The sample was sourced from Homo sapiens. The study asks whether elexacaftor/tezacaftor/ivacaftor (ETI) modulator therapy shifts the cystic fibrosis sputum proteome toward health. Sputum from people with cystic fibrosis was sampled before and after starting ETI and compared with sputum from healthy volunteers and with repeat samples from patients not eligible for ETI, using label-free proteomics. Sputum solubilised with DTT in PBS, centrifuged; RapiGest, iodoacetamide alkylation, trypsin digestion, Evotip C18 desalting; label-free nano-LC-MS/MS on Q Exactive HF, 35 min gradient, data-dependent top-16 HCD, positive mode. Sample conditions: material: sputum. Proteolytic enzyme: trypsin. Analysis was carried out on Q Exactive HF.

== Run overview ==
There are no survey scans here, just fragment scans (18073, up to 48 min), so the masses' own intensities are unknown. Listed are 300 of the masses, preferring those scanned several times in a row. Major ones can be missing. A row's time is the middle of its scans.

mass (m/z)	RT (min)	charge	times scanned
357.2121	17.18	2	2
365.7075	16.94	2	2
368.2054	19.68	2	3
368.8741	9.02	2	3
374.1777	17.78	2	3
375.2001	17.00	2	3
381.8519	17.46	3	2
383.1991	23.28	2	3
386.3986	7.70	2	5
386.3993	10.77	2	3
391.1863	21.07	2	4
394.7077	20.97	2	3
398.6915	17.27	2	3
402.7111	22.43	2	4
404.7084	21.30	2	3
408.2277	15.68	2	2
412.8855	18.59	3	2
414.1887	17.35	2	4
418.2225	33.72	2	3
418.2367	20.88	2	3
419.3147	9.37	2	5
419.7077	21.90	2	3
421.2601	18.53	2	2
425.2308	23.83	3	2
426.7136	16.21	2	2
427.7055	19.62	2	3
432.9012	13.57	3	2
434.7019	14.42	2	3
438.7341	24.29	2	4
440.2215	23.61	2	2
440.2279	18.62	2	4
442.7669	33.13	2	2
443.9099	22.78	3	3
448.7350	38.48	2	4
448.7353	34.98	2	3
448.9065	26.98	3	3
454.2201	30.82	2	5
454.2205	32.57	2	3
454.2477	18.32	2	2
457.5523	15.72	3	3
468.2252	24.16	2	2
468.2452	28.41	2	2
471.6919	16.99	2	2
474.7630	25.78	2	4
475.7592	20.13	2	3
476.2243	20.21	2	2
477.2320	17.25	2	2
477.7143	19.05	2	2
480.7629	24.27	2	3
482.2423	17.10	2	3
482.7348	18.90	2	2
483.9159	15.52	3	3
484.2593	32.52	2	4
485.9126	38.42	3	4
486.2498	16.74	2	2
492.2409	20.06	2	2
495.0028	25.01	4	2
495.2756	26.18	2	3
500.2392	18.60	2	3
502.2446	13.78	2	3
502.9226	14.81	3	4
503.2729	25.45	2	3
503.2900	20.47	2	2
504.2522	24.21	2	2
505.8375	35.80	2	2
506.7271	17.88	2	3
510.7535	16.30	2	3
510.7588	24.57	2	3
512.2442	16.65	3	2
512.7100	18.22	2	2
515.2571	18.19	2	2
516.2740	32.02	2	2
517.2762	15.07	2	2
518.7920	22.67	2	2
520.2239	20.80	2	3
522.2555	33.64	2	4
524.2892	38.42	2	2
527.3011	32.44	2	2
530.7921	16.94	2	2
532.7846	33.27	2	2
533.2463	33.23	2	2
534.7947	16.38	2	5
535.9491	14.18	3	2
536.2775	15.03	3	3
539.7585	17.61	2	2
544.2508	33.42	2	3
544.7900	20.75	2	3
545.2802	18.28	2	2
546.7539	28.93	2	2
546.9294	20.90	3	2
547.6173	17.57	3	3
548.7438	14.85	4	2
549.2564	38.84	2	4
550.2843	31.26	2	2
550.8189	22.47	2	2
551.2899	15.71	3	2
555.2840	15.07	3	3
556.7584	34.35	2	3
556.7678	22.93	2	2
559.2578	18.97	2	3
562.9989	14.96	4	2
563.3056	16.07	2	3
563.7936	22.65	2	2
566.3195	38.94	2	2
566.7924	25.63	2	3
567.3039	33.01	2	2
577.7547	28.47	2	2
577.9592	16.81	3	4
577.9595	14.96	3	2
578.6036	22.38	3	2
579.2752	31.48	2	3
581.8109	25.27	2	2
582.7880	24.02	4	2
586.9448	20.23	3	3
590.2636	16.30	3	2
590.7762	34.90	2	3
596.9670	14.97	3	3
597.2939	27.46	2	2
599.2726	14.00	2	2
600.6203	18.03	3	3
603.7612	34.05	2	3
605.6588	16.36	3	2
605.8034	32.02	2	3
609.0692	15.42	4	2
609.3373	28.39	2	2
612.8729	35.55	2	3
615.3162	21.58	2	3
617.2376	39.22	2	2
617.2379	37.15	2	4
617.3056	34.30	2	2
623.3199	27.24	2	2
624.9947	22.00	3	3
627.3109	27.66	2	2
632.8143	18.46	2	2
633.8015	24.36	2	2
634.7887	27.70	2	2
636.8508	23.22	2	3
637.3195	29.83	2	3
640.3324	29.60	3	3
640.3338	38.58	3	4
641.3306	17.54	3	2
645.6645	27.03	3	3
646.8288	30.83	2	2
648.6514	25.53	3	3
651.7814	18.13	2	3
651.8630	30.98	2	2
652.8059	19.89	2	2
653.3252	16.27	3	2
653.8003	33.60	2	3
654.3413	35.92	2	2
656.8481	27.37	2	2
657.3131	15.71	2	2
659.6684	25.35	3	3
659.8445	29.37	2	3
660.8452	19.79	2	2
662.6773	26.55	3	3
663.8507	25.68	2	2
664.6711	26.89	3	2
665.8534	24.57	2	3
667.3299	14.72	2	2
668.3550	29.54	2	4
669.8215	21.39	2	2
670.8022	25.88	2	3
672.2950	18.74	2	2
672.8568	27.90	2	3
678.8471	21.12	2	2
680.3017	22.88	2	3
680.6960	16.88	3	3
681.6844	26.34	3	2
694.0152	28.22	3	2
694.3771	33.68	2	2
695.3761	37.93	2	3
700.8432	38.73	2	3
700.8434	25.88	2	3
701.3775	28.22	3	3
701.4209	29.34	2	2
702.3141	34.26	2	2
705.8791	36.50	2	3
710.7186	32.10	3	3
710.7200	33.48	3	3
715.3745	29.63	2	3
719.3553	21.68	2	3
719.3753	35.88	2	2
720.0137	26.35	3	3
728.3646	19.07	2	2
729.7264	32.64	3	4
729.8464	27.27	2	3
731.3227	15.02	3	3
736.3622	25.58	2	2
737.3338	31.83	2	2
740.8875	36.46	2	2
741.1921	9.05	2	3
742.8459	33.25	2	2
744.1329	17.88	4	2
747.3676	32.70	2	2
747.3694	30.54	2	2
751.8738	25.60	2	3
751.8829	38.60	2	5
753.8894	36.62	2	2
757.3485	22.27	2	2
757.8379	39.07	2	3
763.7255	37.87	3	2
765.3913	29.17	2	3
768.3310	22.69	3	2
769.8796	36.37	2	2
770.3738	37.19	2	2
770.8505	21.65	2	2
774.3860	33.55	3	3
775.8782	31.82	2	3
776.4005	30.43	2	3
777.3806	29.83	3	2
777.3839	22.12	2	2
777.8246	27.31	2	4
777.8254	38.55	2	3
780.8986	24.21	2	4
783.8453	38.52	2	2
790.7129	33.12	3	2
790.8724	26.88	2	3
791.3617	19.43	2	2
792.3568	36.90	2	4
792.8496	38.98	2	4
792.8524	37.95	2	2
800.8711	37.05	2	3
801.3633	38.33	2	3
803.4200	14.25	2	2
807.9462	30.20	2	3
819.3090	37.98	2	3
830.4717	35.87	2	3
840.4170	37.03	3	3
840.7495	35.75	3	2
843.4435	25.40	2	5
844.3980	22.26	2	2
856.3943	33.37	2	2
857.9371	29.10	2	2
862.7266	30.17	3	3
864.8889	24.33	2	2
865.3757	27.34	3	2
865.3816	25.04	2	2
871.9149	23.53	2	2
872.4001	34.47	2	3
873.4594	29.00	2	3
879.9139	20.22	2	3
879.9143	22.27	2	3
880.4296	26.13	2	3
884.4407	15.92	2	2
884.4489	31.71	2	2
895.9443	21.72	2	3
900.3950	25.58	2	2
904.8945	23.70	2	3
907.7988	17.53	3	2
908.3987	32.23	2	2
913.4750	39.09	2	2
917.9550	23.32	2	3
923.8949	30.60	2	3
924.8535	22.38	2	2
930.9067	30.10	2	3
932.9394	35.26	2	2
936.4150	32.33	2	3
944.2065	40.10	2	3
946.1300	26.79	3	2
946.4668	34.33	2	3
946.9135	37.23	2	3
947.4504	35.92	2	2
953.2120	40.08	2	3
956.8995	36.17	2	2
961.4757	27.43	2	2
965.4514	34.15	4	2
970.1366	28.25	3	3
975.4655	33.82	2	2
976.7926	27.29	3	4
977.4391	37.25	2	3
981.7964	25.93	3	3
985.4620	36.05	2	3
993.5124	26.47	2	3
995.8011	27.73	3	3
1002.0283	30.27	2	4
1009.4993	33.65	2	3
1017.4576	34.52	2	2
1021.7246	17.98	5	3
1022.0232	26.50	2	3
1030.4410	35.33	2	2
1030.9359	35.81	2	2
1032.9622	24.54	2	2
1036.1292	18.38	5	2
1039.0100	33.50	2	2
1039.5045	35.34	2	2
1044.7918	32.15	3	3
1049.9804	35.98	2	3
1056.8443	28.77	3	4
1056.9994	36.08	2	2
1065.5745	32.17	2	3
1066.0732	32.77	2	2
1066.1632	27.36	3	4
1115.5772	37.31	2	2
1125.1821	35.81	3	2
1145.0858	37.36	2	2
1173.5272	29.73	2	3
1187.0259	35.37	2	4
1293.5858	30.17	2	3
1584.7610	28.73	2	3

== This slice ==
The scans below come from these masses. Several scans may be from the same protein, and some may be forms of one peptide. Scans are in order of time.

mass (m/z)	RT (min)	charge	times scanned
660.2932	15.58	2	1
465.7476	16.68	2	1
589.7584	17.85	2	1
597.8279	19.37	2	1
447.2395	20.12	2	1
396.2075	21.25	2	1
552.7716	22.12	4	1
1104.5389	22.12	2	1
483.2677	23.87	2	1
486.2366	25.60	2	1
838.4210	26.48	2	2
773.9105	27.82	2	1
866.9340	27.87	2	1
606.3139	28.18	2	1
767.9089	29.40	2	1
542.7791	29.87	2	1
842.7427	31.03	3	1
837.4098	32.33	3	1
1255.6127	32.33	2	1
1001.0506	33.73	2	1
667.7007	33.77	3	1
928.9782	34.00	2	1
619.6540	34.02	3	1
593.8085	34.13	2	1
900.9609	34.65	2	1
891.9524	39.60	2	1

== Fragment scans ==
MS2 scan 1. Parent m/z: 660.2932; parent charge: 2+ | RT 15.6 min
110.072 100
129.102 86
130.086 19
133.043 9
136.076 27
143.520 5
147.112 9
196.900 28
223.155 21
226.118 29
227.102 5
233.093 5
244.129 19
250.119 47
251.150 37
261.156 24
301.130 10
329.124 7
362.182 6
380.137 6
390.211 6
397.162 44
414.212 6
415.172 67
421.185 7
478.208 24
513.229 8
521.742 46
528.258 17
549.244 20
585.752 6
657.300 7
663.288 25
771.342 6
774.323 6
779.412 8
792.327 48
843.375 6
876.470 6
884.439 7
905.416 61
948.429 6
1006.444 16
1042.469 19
Proposed sequence: NYHLENAGC(+57.02)NK [0.99]
From: Plastin-2 (LCP1, P13796)
Identified fragments:
110.072 immonium H
129.102 y1-H2O
130.086 y1-NH3
133.043 immonium C(cam)
136.076 immonium Y
147.112 y1
223.155 internal HL-CO
244.129 y2-NH3
250.119 a2
251.150 internal HL
261.156 y2
301.130 internal YH
397.162 b3-H2O
414.212 internal YHL
415.172 b3
421.185 y3
478.208 y4
513.229 y9-NH3^2+
521.742 y9^2+
528.258 b4
549.244 y5
657.300 b5
663.288 y6
771.342 b6
774.323 y7-H2O
792.327 y7
905.416 y8
1042.469 y9

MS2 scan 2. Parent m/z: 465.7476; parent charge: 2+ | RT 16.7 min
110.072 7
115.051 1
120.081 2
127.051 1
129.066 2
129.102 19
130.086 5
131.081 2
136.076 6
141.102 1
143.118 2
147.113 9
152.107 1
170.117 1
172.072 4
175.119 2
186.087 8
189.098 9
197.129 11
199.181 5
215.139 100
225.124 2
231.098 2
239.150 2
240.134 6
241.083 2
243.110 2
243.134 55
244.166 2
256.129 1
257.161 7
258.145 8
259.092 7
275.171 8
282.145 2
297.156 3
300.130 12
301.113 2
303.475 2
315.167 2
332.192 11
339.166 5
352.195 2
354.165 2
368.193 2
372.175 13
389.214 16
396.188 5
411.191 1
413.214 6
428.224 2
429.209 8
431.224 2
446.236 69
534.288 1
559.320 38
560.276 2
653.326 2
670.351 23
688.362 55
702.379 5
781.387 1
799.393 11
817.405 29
Proposed sequence: LEEIGGGQK [0.99]
From: Plastin-2 (LCP1, P13796)
Identified fragments:
115.051 internal GG
129.102 y1-H2O
130.086 y1-NH3
147.113 y1
172.072 internal GGG
186.087 internal GQ
215.139 a2
225.124 b2-H2O
231.098 internal EE-CO
241.083 internal EE-H2O
243.110 internal GGQ
243.134 b2
257.161 y2-H2O
258.145 y2-NH3
259.092 internal EE
275.171 y2
300.130 internal GGGQ
315.167 y3-NH3
332.192 y3
354.165 b3-H2O
372.175 b3
389.214 y4
429.209 y5-NH3
446.236 y5
559.320 y6
670.351 y7-H2O
688.362 y7
799.393 y8-H2O
817.405 y8

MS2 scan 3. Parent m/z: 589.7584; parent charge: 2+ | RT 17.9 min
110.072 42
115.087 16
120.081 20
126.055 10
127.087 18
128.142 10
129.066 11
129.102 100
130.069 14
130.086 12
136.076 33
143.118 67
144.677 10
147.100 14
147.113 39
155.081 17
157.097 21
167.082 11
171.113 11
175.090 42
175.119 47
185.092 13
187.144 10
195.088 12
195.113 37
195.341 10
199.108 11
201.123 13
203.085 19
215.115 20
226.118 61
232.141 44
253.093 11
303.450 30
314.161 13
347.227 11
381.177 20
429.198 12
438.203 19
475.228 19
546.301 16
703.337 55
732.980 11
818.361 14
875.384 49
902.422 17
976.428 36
Proposed sequence: MATGDLDQDGR [0.99]
From: Plastin-2 (LCP1, P13796)
Identified fragments:
175.090 a2
175.119 y1
203.085 b2
215.115 y2-NH3
232.141 y2
438.203 y8^2+
475.228 y4
703.337 y6
818.361 y7
875.384 y8
976.428 y9

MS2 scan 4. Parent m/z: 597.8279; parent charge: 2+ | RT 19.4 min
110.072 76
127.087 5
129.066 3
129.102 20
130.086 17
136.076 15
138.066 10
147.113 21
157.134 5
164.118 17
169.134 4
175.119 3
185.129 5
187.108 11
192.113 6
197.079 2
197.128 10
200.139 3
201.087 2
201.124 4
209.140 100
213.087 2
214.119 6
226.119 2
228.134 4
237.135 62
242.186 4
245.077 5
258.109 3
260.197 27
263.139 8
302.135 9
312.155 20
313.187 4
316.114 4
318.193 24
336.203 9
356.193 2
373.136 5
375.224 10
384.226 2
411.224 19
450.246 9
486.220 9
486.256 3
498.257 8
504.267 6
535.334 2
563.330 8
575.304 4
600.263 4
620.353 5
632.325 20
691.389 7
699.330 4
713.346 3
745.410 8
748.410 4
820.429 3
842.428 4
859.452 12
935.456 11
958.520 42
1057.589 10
Proposed sequence: HVVNIGAEDLK [0.99]
From: Plastin-2 (LCP1, P13796)
Identified fragments:
110.072 immonium H
129.066 internal GA
129.102 y1-H2O
130.086 y1-NH3
147.113 y1
200.139 internal NI-CO
201.087 internal AE
209.140 a2
214.119 internal VN
228.134 internal NI
237.135 b2
242.186 y2-H2O
245.077 internal ED
258.109 internal GAE
260.197 y2
313.187 internal VVN
316.114 internal AED
318.193 b3-H2O
336.203 b3
356.193 internal NIGA
373.136 internal GAED
375.224 y3
384.226 internal VNIG
450.246 b4
486.256 y4-H2O
504.267 y4
535.334 a5
563.330 b5
575.304 y5
620.353 b6
632.325 y6
691.389 b7
745.410 y7
820.429 b8
842.428 y8-NH3
859.452 y8
935.456 b9
958.520 y9
1057.589 y10

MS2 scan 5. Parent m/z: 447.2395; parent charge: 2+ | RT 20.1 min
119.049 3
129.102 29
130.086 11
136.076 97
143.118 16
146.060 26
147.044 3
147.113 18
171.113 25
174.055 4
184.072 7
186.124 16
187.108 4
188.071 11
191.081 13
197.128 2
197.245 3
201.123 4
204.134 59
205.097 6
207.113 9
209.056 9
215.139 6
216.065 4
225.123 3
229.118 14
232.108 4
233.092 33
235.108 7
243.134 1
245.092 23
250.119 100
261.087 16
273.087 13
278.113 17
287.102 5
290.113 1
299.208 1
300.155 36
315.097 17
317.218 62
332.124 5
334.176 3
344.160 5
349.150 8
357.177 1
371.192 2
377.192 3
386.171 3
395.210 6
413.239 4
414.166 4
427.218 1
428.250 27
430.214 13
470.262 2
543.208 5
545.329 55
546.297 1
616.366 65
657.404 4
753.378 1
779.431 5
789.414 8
Proposed sequence: NYAVELGK [0.99]
From: Plastin-2 (LCP1, P13796) (or a close relative)
Identified fragments:
129.102 y1-H2O
130.086 y1-NH3
136.076 immonium Y
143.118 internal AV-CO
147.113 y1
171.113 internal AV
186.124 y2-H2O
187.108 y2-NH3
201.123 internal VE-CO
204.134 y2
207.113 internal YA-CO
215.139 internal EL-CO
225.123 internal EL-H2O
229.118 internal VE
235.108 internal YA
243.134 internal EL
250.119 a2
261.087 b2-NH3
278.113 b2
299.208 y3-H2O
300.155 internal AVE
317.218 y3
332.124 b3-NH3
334.176 internal YAV
349.150 b3
413.239 internal AVEL
428.250 y4-H2O
545.329 y5
616.366 y6
779.431 y7

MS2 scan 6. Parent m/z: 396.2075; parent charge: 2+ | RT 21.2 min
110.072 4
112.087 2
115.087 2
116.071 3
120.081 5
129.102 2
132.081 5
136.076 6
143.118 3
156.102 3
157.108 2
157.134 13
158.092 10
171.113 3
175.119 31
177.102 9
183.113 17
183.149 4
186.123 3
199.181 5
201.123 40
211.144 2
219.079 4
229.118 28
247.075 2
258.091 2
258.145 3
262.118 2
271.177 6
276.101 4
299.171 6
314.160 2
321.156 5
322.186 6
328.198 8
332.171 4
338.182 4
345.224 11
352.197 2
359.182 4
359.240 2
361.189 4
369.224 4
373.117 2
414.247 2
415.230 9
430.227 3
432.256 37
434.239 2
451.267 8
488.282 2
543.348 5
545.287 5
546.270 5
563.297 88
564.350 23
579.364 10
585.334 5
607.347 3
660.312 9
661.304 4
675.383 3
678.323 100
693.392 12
Proposed sequence: IDMSGLR [0.99]
From: Plastin-2 (LCP1, P13796)
Identified fragments:
112.087 immonium R-NH3
143.118 internal GL-CO
157.108 y1-H2O
158.092 y1-NH3
171.113 internal GL
175.119 y1
201.123 a2
219.079 internal MS
229.118 b2
247.075 internal DM
258.091 internal MSG-H2O
258.145 internal SGL
271.177 y2-NH3
276.101 internal MSG
328.198 y3-NH3
345.224 y3
414.247 y4-H2O
415.230 y4-NH3
432.256 y4
545.287 y5-H2O
546.270 y5-NH3
563.297 y5
660.312 y6-H2O
661.304 y6-NH3
678.323 y6

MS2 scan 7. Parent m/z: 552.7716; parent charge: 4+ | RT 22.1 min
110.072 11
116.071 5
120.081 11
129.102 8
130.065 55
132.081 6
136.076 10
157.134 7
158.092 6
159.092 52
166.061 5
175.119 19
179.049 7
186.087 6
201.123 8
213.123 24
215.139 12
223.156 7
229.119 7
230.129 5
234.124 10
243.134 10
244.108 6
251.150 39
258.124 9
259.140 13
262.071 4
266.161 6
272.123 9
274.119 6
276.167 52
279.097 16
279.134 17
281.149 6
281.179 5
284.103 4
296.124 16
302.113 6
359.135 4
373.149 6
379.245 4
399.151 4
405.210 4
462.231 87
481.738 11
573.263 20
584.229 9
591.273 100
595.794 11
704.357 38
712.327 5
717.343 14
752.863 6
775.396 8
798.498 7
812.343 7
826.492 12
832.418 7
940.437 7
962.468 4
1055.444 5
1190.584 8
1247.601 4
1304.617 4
Proposed sequence: LHKPENQDIDWGALEGETR [0.99]
From: Plastin-2 (LCP1, P13796)
Identified fragments:
110.072 immonium H
158.092 y1-NH3
159.092 immonium W
175.119 y1
201.123 internal DI-CO
215.139 internal LE-CO
223.156 a2
229.119 internal DI
243.134 internal LE
244.108 internal WG
251.150 b2
259.140 y2-NH3
266.161 internal HK
274.119 internal DW-CO
276.167 y2
302.113 internal DW
359.135 internal DWG
379.245 b3
405.210 y3
462.231 y4
481.738 b8^2+
573.263 y5-H2O
584.229 internal PENQD
591.273 y5
595.794 b10^2+
704.357 y6
717.343 b12^2+
752.863 b13^2+
775.396 y7
832.418 y8
962.468 b8
1190.584 b10

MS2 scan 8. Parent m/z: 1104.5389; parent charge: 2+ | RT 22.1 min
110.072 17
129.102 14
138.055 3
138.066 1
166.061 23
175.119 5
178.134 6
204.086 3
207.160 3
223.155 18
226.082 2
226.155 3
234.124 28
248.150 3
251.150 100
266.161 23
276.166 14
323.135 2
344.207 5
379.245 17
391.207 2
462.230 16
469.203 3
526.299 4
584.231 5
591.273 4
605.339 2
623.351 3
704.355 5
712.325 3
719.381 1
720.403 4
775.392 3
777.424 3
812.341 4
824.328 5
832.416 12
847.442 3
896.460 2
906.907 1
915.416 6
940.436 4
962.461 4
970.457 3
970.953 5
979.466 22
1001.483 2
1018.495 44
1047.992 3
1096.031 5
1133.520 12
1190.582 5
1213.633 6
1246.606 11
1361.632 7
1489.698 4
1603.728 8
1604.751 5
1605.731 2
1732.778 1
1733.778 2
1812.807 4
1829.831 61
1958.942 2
Same neutral mass as scan 7, at another charge and at about the same time. Shared peaks include scan 7's b10, y1, y2, y4, y5, y6, y7 and y8.
Proposed sequence: LHKPENQDIDWGALEGETR [0.99]
From: Plastin-2 (LCP1, P13796)
Identified fragments:
110.072 immonium H
175.119 y1
223.155 a2
226.155 internal KP
251.150 b2
266.161 internal HK
276.166 y2
379.245 b3
462.230 y4
469.203 internal PENQ
584.231 internal PENQD
591.273 y5
605.339 b5
704.355 y6
719.381 b6
775.392 y7
832.416 y8
847.442 b7
906.907 y16-NH3^2+
915.416 y16^2+
962.461 b8
970.457 y17-H2O^2+
970.953 y17-NH3^2+
979.466 y17^2+
1018.495 y9
1047.992 y18^2+
1096.031 precursor-NH3^2+
1133.520 y10
1190.582 b10
1246.606 y11
1361.632 y12
1489.698 y13
1603.728 y14
1732.778 y15
1733.778 y15 isotope
1812.807 y16-NH3
1829.831 y16

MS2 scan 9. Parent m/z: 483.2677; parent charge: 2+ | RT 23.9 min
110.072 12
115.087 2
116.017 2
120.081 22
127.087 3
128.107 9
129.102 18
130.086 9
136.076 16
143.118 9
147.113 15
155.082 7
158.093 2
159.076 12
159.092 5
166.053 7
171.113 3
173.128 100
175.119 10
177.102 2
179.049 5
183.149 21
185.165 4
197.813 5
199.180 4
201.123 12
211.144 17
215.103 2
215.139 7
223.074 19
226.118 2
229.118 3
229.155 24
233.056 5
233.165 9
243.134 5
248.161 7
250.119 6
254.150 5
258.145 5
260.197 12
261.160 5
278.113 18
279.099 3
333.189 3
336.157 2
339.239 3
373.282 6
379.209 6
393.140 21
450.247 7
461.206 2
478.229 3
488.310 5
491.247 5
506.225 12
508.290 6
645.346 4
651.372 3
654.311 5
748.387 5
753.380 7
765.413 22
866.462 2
Proposed sequence: SINYDLLK [0.99]
From: Plastin-2 (LCP1, P13796)
Identified fragments:
129.102 y1-H2O
130.086 y1-NH3
136.076 immonium Y
147.113 y1
173.128 a2
201.123 b2
260.197 y2
373.282 y3
393.140 internal NYD
461.206 b4-NH3
478.229 b4
488.310 y4
506.225 internal INYD
651.372 y5
748.387 y6-NH3
765.413 y6

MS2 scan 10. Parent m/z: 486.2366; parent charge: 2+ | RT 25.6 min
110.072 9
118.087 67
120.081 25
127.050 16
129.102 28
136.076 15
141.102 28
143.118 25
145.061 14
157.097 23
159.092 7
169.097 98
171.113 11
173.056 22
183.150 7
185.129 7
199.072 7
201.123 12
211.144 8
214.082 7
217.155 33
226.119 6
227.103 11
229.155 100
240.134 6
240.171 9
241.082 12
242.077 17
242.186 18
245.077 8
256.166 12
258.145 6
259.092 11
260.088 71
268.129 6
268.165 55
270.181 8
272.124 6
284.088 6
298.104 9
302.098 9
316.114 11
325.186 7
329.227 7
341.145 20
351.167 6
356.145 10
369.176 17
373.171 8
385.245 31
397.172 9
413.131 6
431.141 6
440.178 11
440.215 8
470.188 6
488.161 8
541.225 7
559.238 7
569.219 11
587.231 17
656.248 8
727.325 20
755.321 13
Proposed sequence: GDEEGVPAVV [0.99]
From: Plastin-2 (LCP1, P13796)
Identified fragments:
118.087 y1
145.061 a2
173.056 b2
217.155 y2
268.165 internal VPA
270.181 y3-H2O
284.088 b3-H2O
298.104 internal EEG-H2O
302.098 b3
316.114 internal EEG
325.186 internal GVPA
385.245 y4
413.131 b4-H2O
431.141 b4
488.161 b5
559.238 a6
569.219 b6-H2O
587.231 b6
727.325 a8
755.321 b8

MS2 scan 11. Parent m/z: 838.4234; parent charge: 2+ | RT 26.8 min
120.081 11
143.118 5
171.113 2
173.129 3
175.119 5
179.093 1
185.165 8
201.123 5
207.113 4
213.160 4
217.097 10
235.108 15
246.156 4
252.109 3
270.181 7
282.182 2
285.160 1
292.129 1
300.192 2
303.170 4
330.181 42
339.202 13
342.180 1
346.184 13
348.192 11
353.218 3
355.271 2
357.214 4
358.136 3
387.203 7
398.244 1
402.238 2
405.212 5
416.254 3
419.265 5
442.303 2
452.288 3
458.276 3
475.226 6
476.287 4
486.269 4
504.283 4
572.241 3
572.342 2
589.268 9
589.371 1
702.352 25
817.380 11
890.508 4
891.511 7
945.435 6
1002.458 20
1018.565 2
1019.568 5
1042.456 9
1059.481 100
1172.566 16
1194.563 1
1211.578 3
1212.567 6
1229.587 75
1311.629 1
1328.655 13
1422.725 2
Proposed sequence: FSLVGIGGQDLNEGNR [0.99]
From: Plastin-2 (LCP1, P13796)
Identified fragments:
120.081 immonium F
143.118 internal GI-CO
171.113 internal GI
173.129 internal SL-CO
175.119 y1
185.165 internal LV-CO
201.123 internal SL
207.113 a2
213.160 internal LV
217.097 b2-H2O
235.108 b2
270.181 internal LVG
282.182 internal SLV-H2O
300.192 internal SLV
330.181 b3-H2O
346.184 y3
348.192 b3
357.214 internal SLVG
358.136 internal GGQD
475.226 y4
476.287 a5
486.269 b5-H2O
504.283 b5
572.241 y5-NH3
589.268 y5
702.352 y6
817.380 y7
945.435 y8
1002.458 y9
1042.456 y10-NH3
1059.481 y10
1172.566 y11
1211.578 y12-H2O
1212.567 y12-NH3
1229.587 y12
1311.629 y13-NH3
1328.655 y13

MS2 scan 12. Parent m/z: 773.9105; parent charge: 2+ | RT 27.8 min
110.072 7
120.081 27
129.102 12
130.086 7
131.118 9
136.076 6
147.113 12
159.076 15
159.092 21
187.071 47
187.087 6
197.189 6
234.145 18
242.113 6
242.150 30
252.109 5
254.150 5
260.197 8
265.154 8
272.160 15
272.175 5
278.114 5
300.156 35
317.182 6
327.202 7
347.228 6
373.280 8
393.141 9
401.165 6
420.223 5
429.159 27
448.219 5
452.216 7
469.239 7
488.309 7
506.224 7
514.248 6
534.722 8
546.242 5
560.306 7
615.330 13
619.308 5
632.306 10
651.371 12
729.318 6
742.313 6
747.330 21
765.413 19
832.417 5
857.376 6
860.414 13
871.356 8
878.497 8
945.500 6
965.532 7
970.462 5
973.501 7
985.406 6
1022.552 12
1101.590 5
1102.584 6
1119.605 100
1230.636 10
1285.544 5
Compared with scan 9, this peptide measures about 581.29 Da heavier. Recurring here: that scan's y1, y2, y3, y4, y5 and y6.
Proposed sequence: DAIQPGSINYDLLK [0.99]
From: Plastin-2 (LCP1, P13796)
Identified fragments:
129.102 y1-H2O
130.086 y1-NH3
136.076 immonium Y
147.113 y1
159.076 a2
187.071 b2
242.113 internal PGS
242.150 internal IQ
260.197 y2
272.160 a3
278.114 internal NY
300.156 b3
373.280 y3
393.141 internal NYD
469.239 internal PGSIN
488.309 y4
506.224 internal INYD
560.306 y10^2+
615.330 y11-H2O^2+
632.306 internal PGSINY
651.371 y5
765.413 y6
878.497 y7
965.532 y8
1022.552 y9
1101.590 y10-H2O
1102.584 y10-NH3
1119.605 y10
1230.636 y11-NH3

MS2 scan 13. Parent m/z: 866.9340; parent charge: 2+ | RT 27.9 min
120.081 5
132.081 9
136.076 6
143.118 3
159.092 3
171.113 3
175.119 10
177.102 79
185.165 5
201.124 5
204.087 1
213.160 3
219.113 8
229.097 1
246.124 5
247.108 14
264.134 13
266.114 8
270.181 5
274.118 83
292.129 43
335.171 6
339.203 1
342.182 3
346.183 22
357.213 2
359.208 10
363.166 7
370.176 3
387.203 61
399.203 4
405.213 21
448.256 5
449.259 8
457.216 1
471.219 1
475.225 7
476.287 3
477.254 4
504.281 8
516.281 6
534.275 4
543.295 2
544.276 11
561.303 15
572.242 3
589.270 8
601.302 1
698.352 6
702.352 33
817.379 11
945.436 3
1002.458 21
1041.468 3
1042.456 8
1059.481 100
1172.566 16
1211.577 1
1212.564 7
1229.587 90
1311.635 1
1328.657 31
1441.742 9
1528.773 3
Against scan 11, this peptide measures about 57.02 Da heavier. The peaks in common include scan 11's y6, y7, y8, y9, y10, y11, y12 and y13. Shifted by that mass: that scan's b2 to 292.129, b3 to 405.213, b5 to 561.303.
Proposed sequence: (+57.02)-FSLVGIGGQDLNEGNR [0.85]
From: Plastin-2 (LCP1, P13796)
Identified fragments:
120.081 immonium F
143.118 internal GI-CO
171.113 internal GI
175.119 y1
177.102 a1
185.165 internal LV-CO
201.124 internal SL
213.160 internal LV
264.134 a2
270.181 internal LVG
274.118 b2-H2O
292.129 b2
346.183 y3
357.213 internal SLVG
387.203 b3-H2O
405.213 b3
457.216 y4-H2O
471.219 internal QDLN
475.225 y4
476.287 a4
504.281 b4
543.295 b5-H2O
561.303 b5
572.242 y5-NH3
589.270 y5
702.352 y6
817.379 y7
945.436 y8
1002.458 y9
1041.468 y10-H2O
1042.456 y10-NH3
1059.481 y10
1172.566 y11
1211.577 y12-H2O
1212.564 y12-NH3
1229.587 y12
1311.635 y13-NH3
1328.657 y13
1441.742 y14
1528.773 y15

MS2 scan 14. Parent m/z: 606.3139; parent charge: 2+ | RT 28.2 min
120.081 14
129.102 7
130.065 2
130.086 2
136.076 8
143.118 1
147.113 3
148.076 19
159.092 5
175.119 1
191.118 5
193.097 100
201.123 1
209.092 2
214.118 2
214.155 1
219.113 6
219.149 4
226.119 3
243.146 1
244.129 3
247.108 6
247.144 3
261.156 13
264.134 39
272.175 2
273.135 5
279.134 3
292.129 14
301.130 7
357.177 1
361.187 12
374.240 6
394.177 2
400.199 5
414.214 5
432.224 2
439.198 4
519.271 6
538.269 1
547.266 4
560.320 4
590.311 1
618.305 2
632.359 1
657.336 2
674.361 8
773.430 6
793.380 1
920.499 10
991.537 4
Proposed sequence: (+57.02)-YAFVNWINK [0.90]
From: Plastin-2 (LCP1, P13796) (or a close relative)
Identified fragments:
120.081 immonium F
129.102 y1-H2O
130.086 y1-NH3
136.076 immonium Y
147.113 y1
159.092 immonium W
191.118 internal AF-CO
193.097 a1
214.118 internal VN
219.113 internal AF
219.149 internal FV-CO
243.146 y2-H2O
244.129 y2-NH3
247.144 internal FV
261.156 y2
264.134 a2
273.135 internal NW-CO
292.129 b2
301.130 internal NW
361.187 internal FVN
374.240 y3
400.199 internal VNW
414.214 internal NWI
432.224 internal AFVN
439.198 b3
538.269 b4
547.266 internal FVNW
560.320 y4
657.336 y5-NH3
674.361 y5
773.430 y6
920.499 y7
991.537 y8

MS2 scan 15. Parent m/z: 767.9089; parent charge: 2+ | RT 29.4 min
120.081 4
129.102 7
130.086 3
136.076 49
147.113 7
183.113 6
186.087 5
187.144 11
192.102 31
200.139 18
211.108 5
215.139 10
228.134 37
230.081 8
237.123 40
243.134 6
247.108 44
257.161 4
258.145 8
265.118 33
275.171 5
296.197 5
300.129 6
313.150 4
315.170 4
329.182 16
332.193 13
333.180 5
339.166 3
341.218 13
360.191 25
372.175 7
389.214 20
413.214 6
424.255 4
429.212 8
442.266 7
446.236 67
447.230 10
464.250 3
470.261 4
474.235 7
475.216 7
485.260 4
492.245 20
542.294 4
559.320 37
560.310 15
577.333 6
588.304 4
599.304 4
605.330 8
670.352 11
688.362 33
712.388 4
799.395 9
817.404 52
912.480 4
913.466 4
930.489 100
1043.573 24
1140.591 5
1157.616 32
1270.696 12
Against scan 2, this peptide measures about 604.32 Da heavier. The peaks in common include scan 2's y1, y2, y3, y4, y5, y6, y7 and y8.
Proposed sequence: YTLNILEEIGGGQK [0.99]
From: Plastin-2 (LCP1, P13796)
Identified fragments:
129.102 y1-H2O
130.086 y1-NH3
136.076 immonium Y
147.113 y1
186.087 internal GQ
187.144 internal TL-CO
200.139 internal LN-CO
215.139 internal TL
228.134 internal LN
237.123 a2
243.134 internal LE
247.108 b2-H2O
257.161 y2-H2O
258.145 y2-NH3
265.118 b2
275.171 y2
300.129 internal GGGQ
315.170 y3-NH3
329.182 internal TLN
332.193 y3
341.218 internal LNI
360.191 b3-H2O
372.175 internal LEE
389.214 y4
429.212 y5-NH3
442.266 internal TLNI
446.236 y5
464.250 a4
470.261 internal NILE
474.235 b4-H2O
475.216 b4-NH3
485.260 internal ILEE
492.245 b4
542.294 y6-NH3
559.320 y6
577.333 a5
588.304 b5-NH3
605.330 b5
670.352 y7-H2O
688.362 y7
799.395 y8-H2O
817.404 y8
912.480 y9-H2O
913.466 y9-NH3
930.489 y9
1043.573 y10
1140.591 y11-NH3
1157.616 y11
1270.696 y12

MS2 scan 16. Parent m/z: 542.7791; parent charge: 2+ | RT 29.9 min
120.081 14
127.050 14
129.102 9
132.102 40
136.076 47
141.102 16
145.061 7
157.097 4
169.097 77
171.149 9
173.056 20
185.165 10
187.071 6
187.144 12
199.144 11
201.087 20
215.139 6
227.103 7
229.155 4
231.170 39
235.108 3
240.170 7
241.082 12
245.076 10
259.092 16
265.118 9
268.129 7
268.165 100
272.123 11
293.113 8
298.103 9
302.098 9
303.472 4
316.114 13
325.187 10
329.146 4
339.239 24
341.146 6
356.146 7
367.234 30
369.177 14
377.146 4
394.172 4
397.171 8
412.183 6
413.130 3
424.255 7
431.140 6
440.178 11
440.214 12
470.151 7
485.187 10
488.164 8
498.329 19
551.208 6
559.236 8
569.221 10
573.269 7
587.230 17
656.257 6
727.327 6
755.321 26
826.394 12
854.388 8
Compared with scan 10, the neutral mass is about 113.08 Da heavier. Recurring here: scan 10's b2, b3, b4, b5, b6 and b8. Moved by the same mass: that scan's y1 to 231.170 (y2 here), y4 to 498.329 (y5 here).
Proposed sequence: GDEEGVPAVVI [0.99]
From: Plastin-2 (LCP1, P13796)
Identified fragments:
132.102 y1
145.061 a2
173.056 b2
231.170 y2
268.165 internal VPA
298.103 internal EEG-H2O
302.098 b3
316.114 internal EEG
325.187 internal GVPA
367.234 internal VPAV
413.130 b4-H2O
431.140 b4
470.151 b5-H2O
488.164 b5
498.329 y5
559.236 a6
569.221 b6-H2O
587.230 b6
727.327 a8
755.321 b8
826.394 a9
854.388 b9

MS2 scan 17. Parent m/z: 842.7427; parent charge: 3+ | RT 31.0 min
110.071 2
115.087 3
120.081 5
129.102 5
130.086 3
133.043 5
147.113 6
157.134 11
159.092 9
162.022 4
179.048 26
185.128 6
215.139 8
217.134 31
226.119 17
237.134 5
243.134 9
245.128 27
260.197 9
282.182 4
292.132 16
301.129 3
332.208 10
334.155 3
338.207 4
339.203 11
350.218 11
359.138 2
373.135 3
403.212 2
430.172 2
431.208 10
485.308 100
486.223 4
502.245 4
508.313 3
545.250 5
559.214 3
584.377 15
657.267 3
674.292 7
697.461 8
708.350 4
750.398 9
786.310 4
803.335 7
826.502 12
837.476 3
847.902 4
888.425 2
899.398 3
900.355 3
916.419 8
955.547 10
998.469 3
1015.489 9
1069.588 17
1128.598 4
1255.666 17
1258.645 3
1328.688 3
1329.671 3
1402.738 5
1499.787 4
Proposed sequence: HVIPM(+15.99)NPNTNDLFNAVGDGIVLC(+57.02) [0.85]
From: Plastin-2 (LCP1, P13796)
Identified fragments:
110.071 immonium H
120.081 immonium F
133.043 immonium C(cam)
179.048 y1
237.134 b2
292.132 y2
332.208 b3-H2O
350.218 b3
708.350 b6
847.902 b15^2+
888.425 b16-H2O^2+

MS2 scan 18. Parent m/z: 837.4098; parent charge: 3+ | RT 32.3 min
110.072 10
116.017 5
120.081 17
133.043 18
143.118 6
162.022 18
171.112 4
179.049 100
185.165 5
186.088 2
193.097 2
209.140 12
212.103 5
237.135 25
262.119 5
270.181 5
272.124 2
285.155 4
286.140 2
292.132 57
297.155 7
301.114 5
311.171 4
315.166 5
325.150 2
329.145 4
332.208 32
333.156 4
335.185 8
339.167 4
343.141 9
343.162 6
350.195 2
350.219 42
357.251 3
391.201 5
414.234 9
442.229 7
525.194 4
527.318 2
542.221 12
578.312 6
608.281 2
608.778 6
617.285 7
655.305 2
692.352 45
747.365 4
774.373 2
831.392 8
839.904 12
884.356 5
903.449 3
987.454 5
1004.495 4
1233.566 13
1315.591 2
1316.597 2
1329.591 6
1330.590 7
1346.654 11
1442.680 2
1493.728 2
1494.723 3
Compared with scan 17, this peptide measures about 16.00 Da lighter. Recurring here: that scan's b2, b3, y1 and y2. Moved by the same mass, divided by the ion's charge: that scan's b6 to 692.352, b15^2+ to 839.904.
Proposed sequence: HVIPMNPNTNDLFNAVGDGIVLC(+57.02) [0.99]
From: Plastin-2 (LCP1, P13796)
Identified fragments:
110.072 immonium H
120.081 immonium F
133.043 immonium C(cam)
143.118 internal AV-CO
171.112 internal AV
179.049 y1
186.088 internal NA
209.140 a2
212.103 internal NP
237.135 b2
262.119 internal FN
270.181 internal GIV
272.124 internal VGD
285.155 internal NAV
286.140 internal DGI
292.132 y2
329.145 internal VGDG
332.208 b3-H2O
333.156 internal FNA
343.141 internal PMN
343.162 internal NDL
350.219 b3
391.201 y3
542.221 internal PNTND
578.312 b5
608.281 b11-H2O^2+
608.778 b11-NH3^2+
617.285 b11^2+
655.305 internal PNTNDL
692.352 b6
747.365 b13^2+
839.904 b15^2+
903.449 b8
1004.495 b9
1233.566 b11
1346.654 b12
1493.728 b13
1494.723 b13 isotope

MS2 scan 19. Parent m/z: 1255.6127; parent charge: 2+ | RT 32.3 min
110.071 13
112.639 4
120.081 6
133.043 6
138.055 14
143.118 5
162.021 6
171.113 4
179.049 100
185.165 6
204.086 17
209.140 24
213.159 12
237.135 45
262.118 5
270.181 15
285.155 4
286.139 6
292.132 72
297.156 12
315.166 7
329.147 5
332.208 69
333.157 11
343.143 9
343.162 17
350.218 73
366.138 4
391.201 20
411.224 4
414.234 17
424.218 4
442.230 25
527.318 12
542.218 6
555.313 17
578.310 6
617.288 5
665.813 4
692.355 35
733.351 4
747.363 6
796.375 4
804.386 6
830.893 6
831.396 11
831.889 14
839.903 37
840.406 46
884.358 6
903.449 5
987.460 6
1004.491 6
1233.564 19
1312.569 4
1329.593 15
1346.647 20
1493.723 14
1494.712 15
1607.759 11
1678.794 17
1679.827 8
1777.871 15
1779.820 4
The same neutral mass as scan 18, in a different charge state and at about the same time. The peaks in common include that scan's b11^2+, b12, b13, b13^2+, b15^2+, y1, y2 and y3.
Proposed sequence: HVIPMNPNTNDLFNAVGDGIVLC(+57.02) [0.99]
From: Plastin-2 (LCP1, P13796)
Identified fragments:
110.071 immonium H
120.081 immonium F
133.043 immonium C(cam)
143.118 internal AV-CO
171.113 internal AV
179.049 y1
185.165 internal VI-CO
209.140 a2
213.159 internal VI
237.135 b2
262.118 internal FN
270.181 internal GIV
285.155 internal NAV
286.139 internal DGI
292.132 y2
329.147 internal VGDG
332.208 b3-H2O
333.157 internal FNA
343.143 internal PMN
343.162 internal NDL
350.218 b3
391.201 y3
542.218 internal PNTND
578.310 b5
617.288 b11^2+
692.355 b6
733.351 y7
747.363 b13^2+
804.386 b14^2+
830.893 b15-H2O^2+
831.396 b15-NH3^2+
839.903 b15^2+
840.406 b15^2+ isotope
903.449 b8
987.460 b9-NH3
1004.491 b9
1233.564 b11
1346.647 b12
1493.723 b13
1607.759 b14
1678.794 b15
1777.871 b16

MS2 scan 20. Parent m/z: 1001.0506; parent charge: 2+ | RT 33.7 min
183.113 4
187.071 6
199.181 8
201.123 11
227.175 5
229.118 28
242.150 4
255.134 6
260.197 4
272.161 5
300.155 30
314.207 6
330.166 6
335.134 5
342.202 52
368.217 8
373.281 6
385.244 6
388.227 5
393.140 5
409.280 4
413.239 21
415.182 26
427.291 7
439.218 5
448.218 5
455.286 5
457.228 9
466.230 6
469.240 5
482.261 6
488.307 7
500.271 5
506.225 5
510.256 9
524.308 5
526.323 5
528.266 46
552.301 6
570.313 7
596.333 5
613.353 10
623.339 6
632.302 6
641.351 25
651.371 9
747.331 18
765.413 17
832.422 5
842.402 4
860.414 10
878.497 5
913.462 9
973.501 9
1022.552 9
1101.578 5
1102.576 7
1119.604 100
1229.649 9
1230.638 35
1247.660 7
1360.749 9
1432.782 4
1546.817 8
Compared with scan 12, the neutral mass is about 454.28 Da heavier. Recurring here: that scan's y2, y3, y4, y5, y6, y7, y9 and y10. Moved by the same mass: that scan's b2 to 641.351 (b6 here).
Proposed sequence: LDLIDAIQPGSINYDLLK [0.99]
From: Plastin-2 (LCP1, P13796)
Identified fragments:
187.071 internal DA
199.181 internal LI-CO
201.123 a2
227.175 internal LI
229.118 b2
242.150 internal IQ
260.197 y2
300.155 internal IDA
314.207 a3
342.202 b3
373.281 y3
393.140 internal NYD
413.239 internal LIDA
427.291 a4
455.286 b4
457.228 internal DLID
469.240 internal PGSIN
488.307 y4
506.225 internal INYD
552.301 b5-H2O
570.313 b5
613.353 a6
623.339 b6-H2O
632.302 internal PGSINY
641.351 b6
651.371 y5
765.413 y6
878.497 y7
1022.552 y9
1102.576 y10-NH3
1119.604 y10
1229.649 y11-H2O
1230.638 y11-NH3
1247.660 y11
1360.749 y12
1546.817 y14

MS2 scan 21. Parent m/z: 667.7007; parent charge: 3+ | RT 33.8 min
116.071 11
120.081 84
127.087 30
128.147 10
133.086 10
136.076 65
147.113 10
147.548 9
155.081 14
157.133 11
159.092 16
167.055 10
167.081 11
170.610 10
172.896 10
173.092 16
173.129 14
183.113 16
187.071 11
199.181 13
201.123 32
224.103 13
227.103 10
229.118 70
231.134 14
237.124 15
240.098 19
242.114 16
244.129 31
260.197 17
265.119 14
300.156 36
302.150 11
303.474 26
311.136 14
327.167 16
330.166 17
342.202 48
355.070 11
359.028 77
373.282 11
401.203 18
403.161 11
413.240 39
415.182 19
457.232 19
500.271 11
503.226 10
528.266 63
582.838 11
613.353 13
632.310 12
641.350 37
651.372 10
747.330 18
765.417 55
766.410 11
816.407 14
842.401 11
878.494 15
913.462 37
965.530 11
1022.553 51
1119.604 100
The same neutral mass as scan 20, in a different charge state and at about the same time. The peaks in common include scan 20's b6, y2, y3, y5, y6, y7, y9 and y10.
Proposed sequence: LDLIDAIQPGSINYDLLK [0.99]
From: Plastin-2 (LCP1, P13796)
Identified fragments:
136.076 immonium Y
147.113 y1
201.123 a2
224.103 internal PGS-H2O
229.118 b2
242.114 internal PGS
260.197 y2
300.156 internal IDA
342.202 b3
373.282 y3
413.240 internal LIDA
457.232 internal DLID
613.353 a6
641.350 b6
651.372 y5
765.417 y6
878.494 y7
965.530 y8
1022.553 y9
1119.604 y10

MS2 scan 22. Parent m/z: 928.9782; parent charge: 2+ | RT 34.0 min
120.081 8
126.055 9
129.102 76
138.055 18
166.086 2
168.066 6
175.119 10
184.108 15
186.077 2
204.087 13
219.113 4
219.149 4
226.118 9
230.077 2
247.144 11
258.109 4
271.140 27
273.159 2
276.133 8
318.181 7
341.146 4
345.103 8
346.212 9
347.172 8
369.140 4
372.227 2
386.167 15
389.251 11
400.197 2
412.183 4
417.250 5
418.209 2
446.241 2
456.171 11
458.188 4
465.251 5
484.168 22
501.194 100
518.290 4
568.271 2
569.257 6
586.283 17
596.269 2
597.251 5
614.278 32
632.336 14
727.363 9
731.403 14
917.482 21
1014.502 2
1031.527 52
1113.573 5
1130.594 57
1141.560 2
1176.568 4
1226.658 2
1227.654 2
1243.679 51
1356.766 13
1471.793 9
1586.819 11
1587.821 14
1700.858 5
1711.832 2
Proposed sequence: (+57.02)-VNDDIIVNWVNETLR [0.80]
From: Plastin-2 (LCP1, P13796), if the peptide is right
Identified fragments:
129.102 a1
175.119 y1
230.077 internal ND
271.140 b2
345.103 internal NDD
369.140 b3-NH3
372.227 y3-NH3
386.167 b3
389.251 y3
400.197 internal VNW
458.188 internal NDDI
484.168 b4-NH3
501.194 b4
518.290 y4
586.283 a5
596.269 b5-H2O
597.251 b5-NH3
614.278 b5
632.336 y5
727.363 b6
731.403 y6
917.482 y7
1014.502 y8-NH3
1031.527 y8
1113.573 y9-NH3
1130.594 y9
1226.658 y10-NH3
1227.654 y10-NH3 isotope
1243.679 y10
1356.766 y11
1471.793 y12
1586.819 y13
1587.821 y13 isotope
1700.858 y14

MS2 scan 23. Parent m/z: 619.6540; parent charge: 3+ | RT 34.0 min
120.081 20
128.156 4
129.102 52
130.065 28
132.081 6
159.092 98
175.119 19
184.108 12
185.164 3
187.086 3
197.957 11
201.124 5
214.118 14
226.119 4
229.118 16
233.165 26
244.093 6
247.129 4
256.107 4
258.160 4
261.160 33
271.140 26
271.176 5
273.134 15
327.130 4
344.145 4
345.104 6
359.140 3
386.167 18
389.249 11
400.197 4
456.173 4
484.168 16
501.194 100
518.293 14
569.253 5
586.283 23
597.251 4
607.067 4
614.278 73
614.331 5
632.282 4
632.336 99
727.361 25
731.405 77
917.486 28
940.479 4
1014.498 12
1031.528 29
Proposed sequence: (+57.02)-VNDDIIVNWVNETLR [0.75]
From: Plastin-2 (LCP1, P13796), if the peptide is right
Identified fragments:
129.102 a1
159.092 immonium W
175.119 y1
201.124 internal DI-CO
214.118 internal VN
229.118 internal DI
244.093 internal NE
271.140 b2
271.176 y2-NH3
344.145 internal DDI
345.104 internal NDD
386.167 b3
389.249 y3
400.197 internal VNW
484.168 b4-NH3
501.194 b4
518.293 y4
586.283 a5
597.251 b5-NH3
614.278 b5
614.331 y5-H2O
632.336 y5
727.361 b6
731.405 y6
917.486 y7
940.479 b8
1014.498 y8-NH3
1031.528 y8

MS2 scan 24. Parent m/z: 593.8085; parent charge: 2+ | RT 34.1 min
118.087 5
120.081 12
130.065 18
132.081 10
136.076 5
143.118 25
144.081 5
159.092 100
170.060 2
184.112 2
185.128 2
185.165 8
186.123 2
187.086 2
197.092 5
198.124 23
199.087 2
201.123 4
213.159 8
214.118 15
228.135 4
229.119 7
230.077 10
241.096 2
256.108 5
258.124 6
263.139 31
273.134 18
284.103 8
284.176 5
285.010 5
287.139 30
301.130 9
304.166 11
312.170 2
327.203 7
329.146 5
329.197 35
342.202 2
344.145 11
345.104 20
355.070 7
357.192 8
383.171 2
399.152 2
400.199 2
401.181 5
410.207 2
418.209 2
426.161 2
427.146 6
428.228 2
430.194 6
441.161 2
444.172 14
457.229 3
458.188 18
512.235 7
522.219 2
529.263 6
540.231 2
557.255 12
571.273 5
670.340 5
Proposed sequence: VNDDIIVNWV [0.99]
From: Plastin-2 (LCP1, P13796)
Identified fragments:
118.087 y1
159.092 immonium W
186.123 a2
197.092 b2-NH3
214.118 b2
304.166 y2
327.203 internal IVN
329.146 b3
342.202 internal DII
344.145 internal DDI
345.104 internal NDD
400.199 y3-H2O
401.181 y3-NH3
418.209 y3
426.161 b4-H2O
427.146 b4-NH3
444.172 b4
457.229 internal DDII
458.188 internal NDDI
529.263 a5
540.231 b5-NH3
557.255 b5
670.340 b6

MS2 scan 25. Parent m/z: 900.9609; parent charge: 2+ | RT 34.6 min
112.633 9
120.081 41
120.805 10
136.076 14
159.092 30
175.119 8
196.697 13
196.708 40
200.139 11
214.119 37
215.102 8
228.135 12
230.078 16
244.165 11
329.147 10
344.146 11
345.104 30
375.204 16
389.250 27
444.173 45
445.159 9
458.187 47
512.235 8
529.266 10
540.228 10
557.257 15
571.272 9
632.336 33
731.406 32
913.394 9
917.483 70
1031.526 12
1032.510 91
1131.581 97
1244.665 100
Against scan 24, the neutral mass is about 614.30 Da heavier. Shared peaks include scan 24's b2, b3, b4 and b5. Shifted by that mass: that scan's y3 to 1032.510 (y8 here).
Proposed sequence: VNDDIIVN(+0.98)WVNETLR [0.99]
From: Plastin-2 (LCP1, P13796)
Identified fragments:
159.092 immonium W
175.119 y1
214.119 b2
215.102 internal VN(+0.98)
230.078 internal ND
329.147 b3
344.146 internal DDI
345.104 internal NDD
389.250 y3
444.173 b4
458.187 internal NDDI
540.228 b5-NH3
557.257 b5
632.336 y5
731.406 y6
917.483 y7
1032.510 y8
1131.581 y9
1244.665 y10

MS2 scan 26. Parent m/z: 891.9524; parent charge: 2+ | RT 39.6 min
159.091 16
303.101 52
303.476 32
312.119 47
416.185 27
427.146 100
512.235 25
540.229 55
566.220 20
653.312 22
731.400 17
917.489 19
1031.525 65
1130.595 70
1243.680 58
Proposed sequence: VN(-17.03)DDIIVNWVNETLR [0.70]
From: Plastin-2 (LCP1, P13796), if the peptide is right
Identified fragments:
159.091 immonium W
312.119 b3
427.146 b4
512.235 a5
540.229 b5
653.312 b6
731.400 y6
917.489 y7
1031.525 y8
1130.595 y9
1243.680 y10

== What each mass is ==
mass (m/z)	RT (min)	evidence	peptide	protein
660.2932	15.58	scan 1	NYHLENAGC(+57.02)NK	LCP1
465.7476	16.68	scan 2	LEEIGGGQK	LCP1
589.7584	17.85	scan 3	MATGDLDQDGR	LCP1
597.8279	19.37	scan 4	HVVNIGAEDLK	LCP1
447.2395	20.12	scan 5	NYAVELGK	LCP1 (or a close relative)
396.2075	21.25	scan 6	IDMSGLR	LCP1
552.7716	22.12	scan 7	LHKPENQDIDWGALEGETR	LCP1
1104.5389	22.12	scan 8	LHKPENQDIDWGALEGETR	LCP1
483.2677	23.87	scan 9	SINYDLLK	LCP1
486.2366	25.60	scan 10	GDEEGVPAVV	LCP1
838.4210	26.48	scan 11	FSLVGIGGQDLNEGNR	LCP1
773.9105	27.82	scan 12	DAIQPGSINYDLLK	LCP1
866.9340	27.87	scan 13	(+57.02)-FSLVGIGGQDLNEGNR	LCP1
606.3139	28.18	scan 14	(+57.02)-YAFVNWINK	LCP1 (or a close relative)
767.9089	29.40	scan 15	YTLNILEEIGGGQK	LCP1
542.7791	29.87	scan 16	GDEEGVPAVVI	LCP1
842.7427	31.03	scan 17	HVIPM(+15.99)NPNTNDLFNAVGDGIVLC(+57.02)	LCP1
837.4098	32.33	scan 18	HVIPMNPNTNDLFNAVGDGIVLC(+57.02)	LCP1
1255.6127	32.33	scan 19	HVIPMNPNTNDLFNAVGDGIVLC(+57.02)	LCP1
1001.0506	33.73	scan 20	LDLIDAIQPGSINYDLLK	LCP1
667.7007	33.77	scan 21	LDLIDAIQPGSINYDLLK	LCP1
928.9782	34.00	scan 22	(+57.02)-VNDDIIVNWVNETLR (uncertain)	LCP1, if the peptide is right
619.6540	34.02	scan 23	(+57.02)-VNDDIIVNWVNETLR (uncertain)	LCP1, if the peptide is right
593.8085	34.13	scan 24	VNDDIIVNWV	LCP1
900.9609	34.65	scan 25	VNDDIIVN(+0.98)WVNETLR	LCP1
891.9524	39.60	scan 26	VN(-17.03)DDIIVNWVNETLR (uncertain)	LCP1, if the peptide is right

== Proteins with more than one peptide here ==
- Scans 1, 2, 3, 4, 5, 6, 7, 8, 9, 10, 11, 12, 13, 14, 15, 16, 17, 18, 19, 20, 21, 24 and 25: 18 peptides of Plastin-2 (LCP1, P13796). These scans cover residues 58-68, 124-132, 142-164, 207-217, 275-285, 310-326, 377-395, 461-468, 473-488, 502-530 and 553-570 of its 627 residues. 2 of the peptides could also come from a close relative. Scans 22, 23 and 26 may belong here too.